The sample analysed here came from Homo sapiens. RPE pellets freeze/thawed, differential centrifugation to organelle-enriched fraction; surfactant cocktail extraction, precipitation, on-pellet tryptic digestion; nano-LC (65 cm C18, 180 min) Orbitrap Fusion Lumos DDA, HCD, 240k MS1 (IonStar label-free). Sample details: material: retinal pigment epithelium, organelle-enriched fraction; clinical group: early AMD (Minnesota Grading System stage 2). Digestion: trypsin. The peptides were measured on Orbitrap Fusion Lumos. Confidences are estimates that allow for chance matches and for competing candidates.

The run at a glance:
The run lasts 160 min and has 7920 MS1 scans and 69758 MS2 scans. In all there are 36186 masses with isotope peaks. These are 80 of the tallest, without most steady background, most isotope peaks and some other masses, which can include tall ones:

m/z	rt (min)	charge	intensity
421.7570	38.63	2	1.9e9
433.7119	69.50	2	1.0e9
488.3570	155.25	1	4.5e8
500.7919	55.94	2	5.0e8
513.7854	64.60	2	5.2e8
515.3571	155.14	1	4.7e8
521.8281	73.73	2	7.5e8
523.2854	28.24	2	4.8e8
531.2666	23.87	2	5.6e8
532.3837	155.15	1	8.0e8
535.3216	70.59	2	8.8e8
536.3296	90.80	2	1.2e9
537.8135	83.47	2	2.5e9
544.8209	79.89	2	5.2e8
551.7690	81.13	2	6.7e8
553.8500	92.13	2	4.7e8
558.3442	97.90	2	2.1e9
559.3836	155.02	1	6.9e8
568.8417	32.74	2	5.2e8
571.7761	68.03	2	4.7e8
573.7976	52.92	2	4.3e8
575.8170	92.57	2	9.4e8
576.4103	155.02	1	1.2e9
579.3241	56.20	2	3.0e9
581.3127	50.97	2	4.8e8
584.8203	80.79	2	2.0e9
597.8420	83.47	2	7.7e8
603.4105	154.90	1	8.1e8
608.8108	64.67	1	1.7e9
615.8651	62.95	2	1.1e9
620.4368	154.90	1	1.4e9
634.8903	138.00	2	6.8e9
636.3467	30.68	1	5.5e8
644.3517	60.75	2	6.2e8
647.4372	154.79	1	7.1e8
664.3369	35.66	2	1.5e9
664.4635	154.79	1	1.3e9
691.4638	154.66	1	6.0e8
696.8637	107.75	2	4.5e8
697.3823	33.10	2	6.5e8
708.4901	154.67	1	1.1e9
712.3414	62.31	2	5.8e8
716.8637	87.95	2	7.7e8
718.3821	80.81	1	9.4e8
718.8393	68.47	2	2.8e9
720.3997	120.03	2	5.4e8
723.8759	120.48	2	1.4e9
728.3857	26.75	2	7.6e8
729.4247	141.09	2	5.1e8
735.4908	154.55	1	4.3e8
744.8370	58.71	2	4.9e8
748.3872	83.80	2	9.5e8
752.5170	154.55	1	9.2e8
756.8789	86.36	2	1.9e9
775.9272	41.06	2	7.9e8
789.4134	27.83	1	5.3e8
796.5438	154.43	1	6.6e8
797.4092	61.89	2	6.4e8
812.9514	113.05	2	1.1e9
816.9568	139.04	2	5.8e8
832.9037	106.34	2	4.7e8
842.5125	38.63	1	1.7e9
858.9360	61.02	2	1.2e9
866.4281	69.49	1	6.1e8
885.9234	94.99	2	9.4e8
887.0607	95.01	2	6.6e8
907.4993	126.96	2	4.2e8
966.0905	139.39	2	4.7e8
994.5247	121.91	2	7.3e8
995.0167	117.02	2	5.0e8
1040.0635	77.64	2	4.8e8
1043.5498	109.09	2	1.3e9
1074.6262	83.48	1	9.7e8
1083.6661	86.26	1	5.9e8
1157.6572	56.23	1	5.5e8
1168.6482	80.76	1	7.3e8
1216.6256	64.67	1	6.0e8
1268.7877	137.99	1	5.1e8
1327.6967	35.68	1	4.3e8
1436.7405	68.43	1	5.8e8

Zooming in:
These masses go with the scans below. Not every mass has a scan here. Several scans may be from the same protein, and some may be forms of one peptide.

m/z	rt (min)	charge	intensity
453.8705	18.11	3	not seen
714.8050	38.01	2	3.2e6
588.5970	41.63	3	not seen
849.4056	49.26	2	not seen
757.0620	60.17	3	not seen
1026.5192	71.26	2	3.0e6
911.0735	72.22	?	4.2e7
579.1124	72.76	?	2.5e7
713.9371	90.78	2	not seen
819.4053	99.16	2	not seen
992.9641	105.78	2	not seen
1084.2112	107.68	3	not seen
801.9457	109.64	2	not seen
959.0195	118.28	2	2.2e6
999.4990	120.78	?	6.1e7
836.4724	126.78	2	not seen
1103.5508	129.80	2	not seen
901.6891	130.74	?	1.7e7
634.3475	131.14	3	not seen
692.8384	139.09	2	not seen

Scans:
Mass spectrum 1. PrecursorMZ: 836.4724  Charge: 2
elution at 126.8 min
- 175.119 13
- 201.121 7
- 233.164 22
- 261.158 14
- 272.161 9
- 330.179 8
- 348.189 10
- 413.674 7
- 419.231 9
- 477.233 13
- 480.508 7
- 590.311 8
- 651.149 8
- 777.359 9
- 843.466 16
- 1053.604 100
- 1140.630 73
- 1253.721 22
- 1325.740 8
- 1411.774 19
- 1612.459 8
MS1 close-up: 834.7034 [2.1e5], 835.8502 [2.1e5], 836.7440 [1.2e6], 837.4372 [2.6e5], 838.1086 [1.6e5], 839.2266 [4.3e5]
Peak assignments:
- y1, 175.119
- y7, 843.466
- y9, 1053.604
- y10, 1140.630
- y11, 1253.721
- y13, 1411.774
- b2, 261.158
- b3, 348.189
- b4, 419.231
- b3-H2O, 330.179
- a2, 233.164
- internal-LS, 201.121
- internal-LSA, 272.161
Match: FLSALSPLGQQLLER, confident
Source protein: Monocarboxylate transporter 3 (SLC16A8, O95907)

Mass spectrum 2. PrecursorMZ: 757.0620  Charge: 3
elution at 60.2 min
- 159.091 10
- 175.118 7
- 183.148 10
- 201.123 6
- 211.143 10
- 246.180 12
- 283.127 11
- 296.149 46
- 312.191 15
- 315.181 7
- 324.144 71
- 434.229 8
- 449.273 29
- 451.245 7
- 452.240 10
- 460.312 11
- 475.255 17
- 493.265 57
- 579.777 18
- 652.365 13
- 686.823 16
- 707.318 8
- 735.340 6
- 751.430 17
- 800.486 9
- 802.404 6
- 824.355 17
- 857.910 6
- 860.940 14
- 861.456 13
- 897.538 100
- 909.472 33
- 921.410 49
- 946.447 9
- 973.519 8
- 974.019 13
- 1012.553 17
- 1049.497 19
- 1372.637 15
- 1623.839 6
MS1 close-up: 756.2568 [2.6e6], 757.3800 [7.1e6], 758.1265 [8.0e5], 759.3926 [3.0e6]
Peak assignments:
- y2, 246.180
- y4, 460.312
- y7, 800.486
- y8, 897.538
- y8(2+), 449.273
- y14, 1623.839
- y15(2+), 860.940
- y16(2+), 909.472
- y17(2+), 973.519
- b2, 324.144
- b3, 452.240
- b9(2+), 579.777
- b11, 1372.637
- b11(2+), 686.823
- b3-H2O, 434.229
- a2, 296.149
- internal-WK, 315.181
- internal-PPKDTI, 652.365
- internal-PPPWND, 707.318
- Imm-W, 159.091
- y17(2+) 13C, 974.019
Match: HWKPPPWNDVDPPKDTIVK, confident
Source protein: NADH dehydrogenase [ubiquinone] iron-sulfur protein 2, mitochondrial (NDUFS2, O75306)

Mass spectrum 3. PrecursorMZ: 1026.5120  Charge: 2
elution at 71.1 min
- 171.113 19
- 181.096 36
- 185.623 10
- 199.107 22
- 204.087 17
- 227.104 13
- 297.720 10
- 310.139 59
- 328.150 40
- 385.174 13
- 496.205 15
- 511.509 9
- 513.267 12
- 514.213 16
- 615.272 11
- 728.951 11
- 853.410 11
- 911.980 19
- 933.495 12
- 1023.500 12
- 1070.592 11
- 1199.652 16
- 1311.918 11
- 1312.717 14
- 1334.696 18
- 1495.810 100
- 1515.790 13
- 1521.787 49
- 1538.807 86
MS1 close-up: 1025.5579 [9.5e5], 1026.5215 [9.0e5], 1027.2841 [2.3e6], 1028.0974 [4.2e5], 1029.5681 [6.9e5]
Peak assignments:
- y10, 1070.592
- y11, 1199.652
- y12, 1312.717
- y14, 1538.807
- y17(2+), 933.495
- b4, 385.174
- b5, 514.213
- b8, 853.410
- y14-NH3, 1521.787
- b5-H2O, 496.205
- internal-EPT-H2O, 310.139
- internal-EPT, 328.150
Match: GEPTEPEIEARPR[Deamidated]LAAESV, unlikely; else GEPTEPEIEAR[Deamidated]PRLAAESV, unlikely
The peaks do not settle the modification site.
Source protein: Monocarboxylate transporter 3 (SLC16A8, O95907), if the peptide is right

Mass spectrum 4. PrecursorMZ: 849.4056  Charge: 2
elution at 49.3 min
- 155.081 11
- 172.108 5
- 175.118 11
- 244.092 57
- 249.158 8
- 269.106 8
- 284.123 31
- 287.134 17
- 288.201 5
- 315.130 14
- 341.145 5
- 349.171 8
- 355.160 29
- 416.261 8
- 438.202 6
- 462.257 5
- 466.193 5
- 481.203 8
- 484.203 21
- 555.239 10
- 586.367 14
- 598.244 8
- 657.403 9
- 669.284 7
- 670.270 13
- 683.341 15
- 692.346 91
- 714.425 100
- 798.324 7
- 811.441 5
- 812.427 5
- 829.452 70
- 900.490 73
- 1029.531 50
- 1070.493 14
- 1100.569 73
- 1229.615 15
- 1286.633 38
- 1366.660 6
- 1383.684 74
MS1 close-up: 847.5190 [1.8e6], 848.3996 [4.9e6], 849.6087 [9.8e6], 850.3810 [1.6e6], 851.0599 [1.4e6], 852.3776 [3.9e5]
Peak assignments:
- y1, 175.118
- y2, 288.201
- y3, 416.261
- y5, 586.367
- y6, 657.403
- y7, 714.425
- y8, 829.452
- y9, 900.490
- y10, 1029.531
- y11, 1100.569
- y12, 1229.615
- y13, 1286.633
- y14, 1383.684
- y14(2+), 692.346
- b3, 244.092
- b4, 315.130
- b7, 598.244
- b8, 669.284
- b9, 798.324
- y8-H2O, 811.441
- y8-NH3, 812.427
- y14-NH3, 1366.660
- y14-H2O(2+), 683.341
- a4, 287.134
- internal-PG, 155.081
- internal-DAP, 284.123
- internal-GDAP, 341.145
- internal-APGE, 355.160
- internal-PGEAE, 484.203
- internal-PGEAEA, 555.239
Match: AGDAPGEAEADGAGLQLR, confident
Source protein: Monocarboxylate transporter 3 (SLC16A8, O95907)

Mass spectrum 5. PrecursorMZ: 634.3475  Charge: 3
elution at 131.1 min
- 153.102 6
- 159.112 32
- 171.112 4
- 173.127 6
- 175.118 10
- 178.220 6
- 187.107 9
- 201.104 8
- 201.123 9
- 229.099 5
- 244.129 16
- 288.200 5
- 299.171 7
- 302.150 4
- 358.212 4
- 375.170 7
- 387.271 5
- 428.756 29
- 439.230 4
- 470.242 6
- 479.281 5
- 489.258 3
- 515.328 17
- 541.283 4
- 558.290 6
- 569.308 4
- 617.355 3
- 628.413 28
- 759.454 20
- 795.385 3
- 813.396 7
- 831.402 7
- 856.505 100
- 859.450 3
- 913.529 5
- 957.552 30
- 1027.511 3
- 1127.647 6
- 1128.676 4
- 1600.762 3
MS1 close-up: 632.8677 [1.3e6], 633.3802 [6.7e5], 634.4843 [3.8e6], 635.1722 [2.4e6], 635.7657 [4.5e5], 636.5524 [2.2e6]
Peak assignments:
- y1, 175.118
- y2, 288.200
- y3, 387.271
- y4, 515.328
- y5, 628.413
- y6, 759.454
- y7, 856.505
- y7(2+), 428.756
- y8, 957.552
- y8(2+), 479.281
- y10, 1127.647
- b2, 187.107
- b3, 244.129
- b4, 375.170
- b10, 831.402
- b5-H2O, 470.242
- b6-H2O, 541.283
- b10-H2O, 813.396
- b12-H2O, 1027.511
- a2, 159.112
- internal-GI, 171.112
- internal-PM-CO, 201.104
- internal-PM, 229.099
- internal-IAGG, 299.171
- internal-GMI, 302.150
- internal-PMLQV, 569.308
Match: SVGMIAGGTGITPMLQVIR, confident
Source protein: NADH-cytochrome b5 reductase 3 (CYB5R3, P00387)

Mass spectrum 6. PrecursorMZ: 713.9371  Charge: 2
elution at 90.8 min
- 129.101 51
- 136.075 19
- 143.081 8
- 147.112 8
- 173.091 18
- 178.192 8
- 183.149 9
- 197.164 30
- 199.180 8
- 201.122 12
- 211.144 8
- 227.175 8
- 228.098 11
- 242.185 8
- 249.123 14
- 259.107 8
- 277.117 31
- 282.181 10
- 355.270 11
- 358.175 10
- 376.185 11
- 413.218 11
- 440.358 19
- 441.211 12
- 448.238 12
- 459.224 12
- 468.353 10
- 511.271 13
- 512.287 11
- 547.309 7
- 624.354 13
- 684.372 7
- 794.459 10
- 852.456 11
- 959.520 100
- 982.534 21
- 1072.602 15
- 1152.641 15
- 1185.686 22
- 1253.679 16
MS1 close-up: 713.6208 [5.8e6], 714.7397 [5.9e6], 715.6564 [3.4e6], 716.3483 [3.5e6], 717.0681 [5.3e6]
Peak assignments:
- y1, 147.112
- y4, 448.238
- y5, 547.309
- y9, 959.520
- y10, 1072.602
- y11, 1185.686
- b2, 242.185
- b3, 355.270
- b4, 468.353
- y1-H2O, 129.101
- a4, 440.358
- internal-IPA, 282.181
- internal-PALM, 413.218
- internal-PALMV, 512.287
Match: KILIPALMVTAEK, confident
Source protein: Bifunctional epoxide hydrolase 2 (EPHX2, P34913)
Another precursor seems to contribute: AC[Carbamidomethyl]SPAASEITGLSTAVLAAHGR (3+, m/z 714.03): y5 511.271, y6 624.354, y8 794.459, y10 982.534, y12 1152.641

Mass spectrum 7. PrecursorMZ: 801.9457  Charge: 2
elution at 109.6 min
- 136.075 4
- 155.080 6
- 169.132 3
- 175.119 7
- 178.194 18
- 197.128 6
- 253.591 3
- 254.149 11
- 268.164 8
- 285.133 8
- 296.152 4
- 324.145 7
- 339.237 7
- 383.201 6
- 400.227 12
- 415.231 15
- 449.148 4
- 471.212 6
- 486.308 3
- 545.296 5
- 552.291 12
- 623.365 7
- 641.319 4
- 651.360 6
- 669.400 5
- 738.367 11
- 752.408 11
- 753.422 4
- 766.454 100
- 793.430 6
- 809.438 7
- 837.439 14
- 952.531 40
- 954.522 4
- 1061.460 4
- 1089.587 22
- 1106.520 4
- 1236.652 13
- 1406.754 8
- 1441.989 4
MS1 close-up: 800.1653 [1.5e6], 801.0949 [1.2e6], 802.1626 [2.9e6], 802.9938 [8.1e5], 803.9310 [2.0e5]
Peak assignments:
- y1, 175.119
- y4, 400.227
- y7, 669.400
- y8, 766.454
- y9, 952.531
- y10, 1089.587
- y10(2+), 545.296
- y11, 1236.652
- y13, 1406.754
- y14(2+), 752.408
- b2, 197.128
- b3, 254.149
- b6, 651.360
- b7, 837.439
- y4-NH3, 383.201
- a2, 169.132
- a6, 623.365
- a7, 809.438
- precursor-NH3(2+), 793.430
- internal-PG, 155.080
- internal-PGI, 268.164
- internal-FH, 285.133
- internal-HW-CO, 296.152
- internal-HW, 324.145
- internal-PGIF, 415.231
- internal-FHW, 471.212
- internal-PGIFH, 552.291
- internal-PGIFHW, 738.367
Match: VPGIFHWPGVLPAGR, confident
Source protein: Arylsulfatase D (ARSD, P51689)

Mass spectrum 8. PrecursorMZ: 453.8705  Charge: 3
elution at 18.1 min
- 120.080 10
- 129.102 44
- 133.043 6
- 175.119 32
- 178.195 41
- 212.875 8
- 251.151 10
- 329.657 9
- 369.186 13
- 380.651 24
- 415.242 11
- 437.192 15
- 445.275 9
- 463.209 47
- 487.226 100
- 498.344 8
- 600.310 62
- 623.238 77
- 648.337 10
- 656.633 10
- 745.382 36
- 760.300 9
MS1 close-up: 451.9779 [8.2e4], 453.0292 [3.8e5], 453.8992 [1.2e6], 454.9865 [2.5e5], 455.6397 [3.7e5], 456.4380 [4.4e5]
Peak assignments:
- y1, 175.119
- y4, 463.209
- y5, 623.238
- y6, 760.300
- y6(2+), 380.651
- y7(2+), 437.192
- b4, 487.226
- b5, 600.310
- b6(2+), 369.186
- internal-LH, 251.151
- Imm-C(cam), 133.043
Match: RSQDLHC[Carbamidomethyl]GAC[Carbamidomethyl]R, confident
Source protein: Protein canopy homolog 2 (CNPY2, Q9Y2B0)

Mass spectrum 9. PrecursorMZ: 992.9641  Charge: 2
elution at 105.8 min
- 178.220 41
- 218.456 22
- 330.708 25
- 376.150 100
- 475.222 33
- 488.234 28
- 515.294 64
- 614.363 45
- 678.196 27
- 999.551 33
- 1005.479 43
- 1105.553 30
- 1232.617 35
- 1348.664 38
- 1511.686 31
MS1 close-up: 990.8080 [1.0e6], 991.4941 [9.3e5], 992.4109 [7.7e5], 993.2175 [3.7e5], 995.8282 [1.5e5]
Peak assignments:
- y5, 515.294
- y6, 614.363
- y11, 1232.617
- b3, 376.150
- b4, 475.222
Match: PYDVYDQVEFDVPVGSR, probable
Source protein: NADH dehydrogenase [ubiquinone] iron-sulfur protein 2, mitochondrial (NDUFS2, O75306)

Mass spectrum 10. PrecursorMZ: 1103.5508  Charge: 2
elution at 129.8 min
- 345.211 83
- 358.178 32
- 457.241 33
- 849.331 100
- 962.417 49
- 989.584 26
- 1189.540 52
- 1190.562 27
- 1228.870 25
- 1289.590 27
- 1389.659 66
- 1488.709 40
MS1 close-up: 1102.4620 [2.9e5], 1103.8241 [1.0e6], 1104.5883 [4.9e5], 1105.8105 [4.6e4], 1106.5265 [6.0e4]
Peak assignments:
- y6, 849.331
- y7, 962.417
- y9, 1189.540
- y11, 1389.659
- y12, 1488.709
Match: ALGFTDIVTVQVLPQC[Carbamidomethyl]EC[Carbamidomethyl]R, probable
Source protein: Integrin beta-2 (ITGB2, P05107)

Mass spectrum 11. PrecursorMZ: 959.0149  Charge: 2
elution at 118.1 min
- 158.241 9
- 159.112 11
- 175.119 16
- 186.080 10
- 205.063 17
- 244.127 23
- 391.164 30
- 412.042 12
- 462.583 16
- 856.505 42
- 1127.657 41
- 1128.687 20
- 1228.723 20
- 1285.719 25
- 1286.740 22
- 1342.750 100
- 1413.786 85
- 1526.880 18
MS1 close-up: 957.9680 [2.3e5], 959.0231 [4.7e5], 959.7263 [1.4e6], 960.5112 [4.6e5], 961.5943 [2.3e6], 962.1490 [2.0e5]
Relative to scan 5, this peptide measures about 15.99 Da heavier. Shared peaks include scan 5's b3, y1, y7 and y10. Moved by the same mass: scan 5's b4 to 391.164.
Peak assignments:
- y1, 175.119
- y7, 856.505
- y10, 1127.657
- y12, 1285.719
- y13, 1342.750
- y14, 1413.786
- y15, 1526.880
- b3, 244.127
- b4, 391.164
- a2, 159.112
- internal-GM[Oxidation], 205.063
Match: SVGM[Oxidation]IAGGTGITPMLQVIR, confident
Source protein: NADH-cytochrome b5 reductase 3 (CYB5R3, P00387)

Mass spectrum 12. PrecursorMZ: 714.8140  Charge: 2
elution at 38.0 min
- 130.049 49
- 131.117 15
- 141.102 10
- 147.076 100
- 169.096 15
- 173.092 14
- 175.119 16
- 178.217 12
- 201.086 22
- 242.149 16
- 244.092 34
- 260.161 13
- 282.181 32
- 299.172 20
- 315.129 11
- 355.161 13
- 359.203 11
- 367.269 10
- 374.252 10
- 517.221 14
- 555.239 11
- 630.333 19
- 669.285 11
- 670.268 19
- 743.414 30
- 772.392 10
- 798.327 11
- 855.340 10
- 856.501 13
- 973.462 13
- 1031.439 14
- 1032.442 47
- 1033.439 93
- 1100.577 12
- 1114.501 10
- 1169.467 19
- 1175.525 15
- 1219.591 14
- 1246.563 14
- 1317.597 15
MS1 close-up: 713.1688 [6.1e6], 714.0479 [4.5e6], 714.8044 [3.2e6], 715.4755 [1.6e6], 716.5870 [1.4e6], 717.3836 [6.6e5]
Against scan 4, the neutral mass is about 269.18 Da lighter. Shared peaks include that scan's b3, b4, b8 and b9. Moved by the same mass: scan 4's y3 to 147.076 (y1 here), y14 to 1114.501 (y12 here).
Peak assignments:
- y1, 147.076
- y2, 260.161
- y12, 1114.501
- b3, 244.092
- b4, 315.129
- b8, 669.285
- b9, 798.327
- b14, 1169.467
- y1-NH3, 130.049
- y2-H2O, 242.149
- y3-H2O, 299.172
- internal-APGE, 355.161
- internal-PGEAEA, 555.239
Match: AGDAPGEAEADGAGLQ, probable
Source protein: Monocarboxylate transporter 3 (SLC16A8, O95907)

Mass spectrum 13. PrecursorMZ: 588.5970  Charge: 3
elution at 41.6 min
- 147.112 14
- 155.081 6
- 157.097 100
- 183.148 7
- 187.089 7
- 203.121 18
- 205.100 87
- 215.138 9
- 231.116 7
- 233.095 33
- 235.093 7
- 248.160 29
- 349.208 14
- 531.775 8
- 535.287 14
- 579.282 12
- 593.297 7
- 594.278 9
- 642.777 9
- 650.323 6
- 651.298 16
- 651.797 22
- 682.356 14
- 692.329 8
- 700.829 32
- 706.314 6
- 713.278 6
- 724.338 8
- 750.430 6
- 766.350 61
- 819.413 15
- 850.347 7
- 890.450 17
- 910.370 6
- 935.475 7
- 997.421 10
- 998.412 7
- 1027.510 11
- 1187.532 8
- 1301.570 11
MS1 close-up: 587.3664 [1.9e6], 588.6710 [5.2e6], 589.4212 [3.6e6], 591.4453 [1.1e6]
Peak assignments:
- y1, 147.112
- y2, 248.160
- y3, 349.208
- y4, 535.287
- y5, 682.356
- y6, 819.413
- y7, 890.450
- y8, 1027.510
- y9, 1187.532
- y9(2+), 594.278
- y10(2+), 651.298
- y11(2+), 700.829
- y12(2+), 766.350
- b2, 233.095
- y10-NH3(2+), 642.777
- a2, 205.100
- internal-MV-CO, 203.121
- internal-MV, 231.116
- y10(2+) 13C, 651.797
Match: TMMVNC[Carbamidomethyl]HAHFWTTK, confident
Source protein: Retinol dehydrogenase 10 (RDH10, Q8IZV5)

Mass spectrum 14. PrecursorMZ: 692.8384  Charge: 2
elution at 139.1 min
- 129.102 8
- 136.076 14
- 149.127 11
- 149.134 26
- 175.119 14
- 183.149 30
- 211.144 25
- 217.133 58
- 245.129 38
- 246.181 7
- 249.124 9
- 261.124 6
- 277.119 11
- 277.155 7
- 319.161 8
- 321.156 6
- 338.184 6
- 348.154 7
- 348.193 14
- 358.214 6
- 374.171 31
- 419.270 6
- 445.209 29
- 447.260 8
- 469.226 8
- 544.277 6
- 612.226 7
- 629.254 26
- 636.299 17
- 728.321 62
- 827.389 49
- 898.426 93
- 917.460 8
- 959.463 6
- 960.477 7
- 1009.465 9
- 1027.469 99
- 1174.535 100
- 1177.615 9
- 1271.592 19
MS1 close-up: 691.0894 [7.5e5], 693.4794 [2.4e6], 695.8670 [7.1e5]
Peak assignments:
- y1, 175.119
- y2, 338.184
- y3, 469.226
- y4, 629.254
- y5, 728.321
- y6, 827.389
- y7, 898.426
- y8, 1027.469
- y9, 1174.535
- y10, 1271.592
- y10(2+), 636.299
- b2, 211.144
- b3, 358.214
- y2-NH3, 321.156
- y4-NH3, 612.226
- y8-H2O, 1009.465
- a2, 183.149
- internal-PF-CO, 217.133
- internal-PF, 245.129
- internal-FE-CO, 249.124
- internal-FE, 277.119
- internal-FEA, 348.154
- internal-PFE, 374.171
- internal-PFEA, 445.209
- internal-PFEAV, 544.277
- Imm-Y, 136.076
Match: LPFEAVVC[Carbamidomethyl]MYR, confident
Source protein: Retinol dehydrogenase 10 (RDH10, Q8IZV5)

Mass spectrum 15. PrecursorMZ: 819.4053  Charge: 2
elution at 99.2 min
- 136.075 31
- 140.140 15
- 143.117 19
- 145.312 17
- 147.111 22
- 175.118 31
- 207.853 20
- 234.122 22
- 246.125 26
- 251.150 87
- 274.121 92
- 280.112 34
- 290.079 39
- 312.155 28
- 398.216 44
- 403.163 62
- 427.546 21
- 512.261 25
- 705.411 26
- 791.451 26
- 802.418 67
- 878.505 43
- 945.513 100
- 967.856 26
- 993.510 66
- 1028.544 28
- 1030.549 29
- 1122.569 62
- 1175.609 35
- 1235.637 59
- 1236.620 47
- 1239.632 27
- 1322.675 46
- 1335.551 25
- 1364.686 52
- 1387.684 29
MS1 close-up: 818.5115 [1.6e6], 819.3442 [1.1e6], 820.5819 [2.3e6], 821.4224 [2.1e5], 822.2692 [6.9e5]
Peak assignments:
- y1, 147.111
- y7, 878.505
- y8, 993.510
- y9, 1122.569
- y10, 1235.637
- y11, 1364.686
- b2, 274.121
- b3, 403.163
- a2, 246.125
Match: LC[Carbamidomethyl]ELEDFVEDLKK, confident
Source protein: Sickle tail protein homolog (KIAA1217, Q5T5P2)

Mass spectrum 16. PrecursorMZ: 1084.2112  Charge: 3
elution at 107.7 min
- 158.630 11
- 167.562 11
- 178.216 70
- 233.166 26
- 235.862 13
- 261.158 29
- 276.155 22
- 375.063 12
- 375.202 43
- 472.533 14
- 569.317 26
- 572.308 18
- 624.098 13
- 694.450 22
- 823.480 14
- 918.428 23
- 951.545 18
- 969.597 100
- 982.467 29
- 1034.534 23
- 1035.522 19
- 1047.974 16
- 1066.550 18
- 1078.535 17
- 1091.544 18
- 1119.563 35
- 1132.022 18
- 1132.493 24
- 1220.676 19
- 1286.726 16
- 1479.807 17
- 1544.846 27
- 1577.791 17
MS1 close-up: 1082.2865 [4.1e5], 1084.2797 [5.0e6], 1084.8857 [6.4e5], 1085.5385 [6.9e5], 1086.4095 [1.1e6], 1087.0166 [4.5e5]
Peak assignments: none made
Match: no reliable match

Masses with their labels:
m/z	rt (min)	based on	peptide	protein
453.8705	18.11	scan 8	RSQDLHC[Carbamidomethyl]GAC[Carbamidomethyl]R	CNPY2
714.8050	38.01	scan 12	AGDAPGEAEADGAGLQ	SLC16A8
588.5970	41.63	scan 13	TMMVNC[Carbamidomethyl]HAHFWTTK	RDH10
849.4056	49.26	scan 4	AGDAPGEAEADGAGLQLR	SLC16A8
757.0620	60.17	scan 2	HWKPPPWNDVDPPKDTIVK	NDUFS2
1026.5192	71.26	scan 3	GEPTEPEIEARPR[Deamidated]LAAESV (only a guess)	SLC16A8, if the peptide is right
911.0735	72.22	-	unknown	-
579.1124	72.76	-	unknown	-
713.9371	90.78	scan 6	KILIPALMVTAEK	EPHX2
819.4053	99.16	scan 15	LC[Carbamidomethyl]ELEDFVEDLKK	KIAA1217
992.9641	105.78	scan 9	PYDVYDQVEFDVPVGSR	NDUFS2
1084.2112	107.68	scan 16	unknown	-
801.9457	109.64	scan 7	VPGIFHWPGVLPAGR	ARSD
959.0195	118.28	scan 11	SVGM[Oxidation]IAGGTGITPMLQVIR	CYB5R3
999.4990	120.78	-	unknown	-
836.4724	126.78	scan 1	FLSALSPLGQQLLER	SLC16A8
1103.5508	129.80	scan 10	ALGFTDIVTVQVLPQC[Carbamidomethyl]EC[Carbamidomethyl]R	ITGB2
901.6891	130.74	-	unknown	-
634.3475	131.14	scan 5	SVGMIAGGTGITPMLQVIR	CYB5R3
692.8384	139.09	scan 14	LPFEAVVC[Carbamidomethyl]MYR	RDH10

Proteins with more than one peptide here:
- Scans 1, 4 and 12: 3 peptides of Monocarboxylate transporter 3 (SLC16A8, O95907). These scans cover residues 156-170 and 213-230 of its 504 residues. Scan 3 may belong here too.
- Scans 2 and 9: 2 peptides of NADH dehydrogenase [ubiquinone] iron-sulfur protein 2, mitochondrial (NDUFS2, O75306). These scans cover residues 60-78 and 307-323 of its 463 residues.
- Scans 13 and 14: 2 peptides of Retinol dehydrogenase 10 (RDH10, Q8IZV5). These scans cover residues 165-178 and 303-313 of its 341 residues.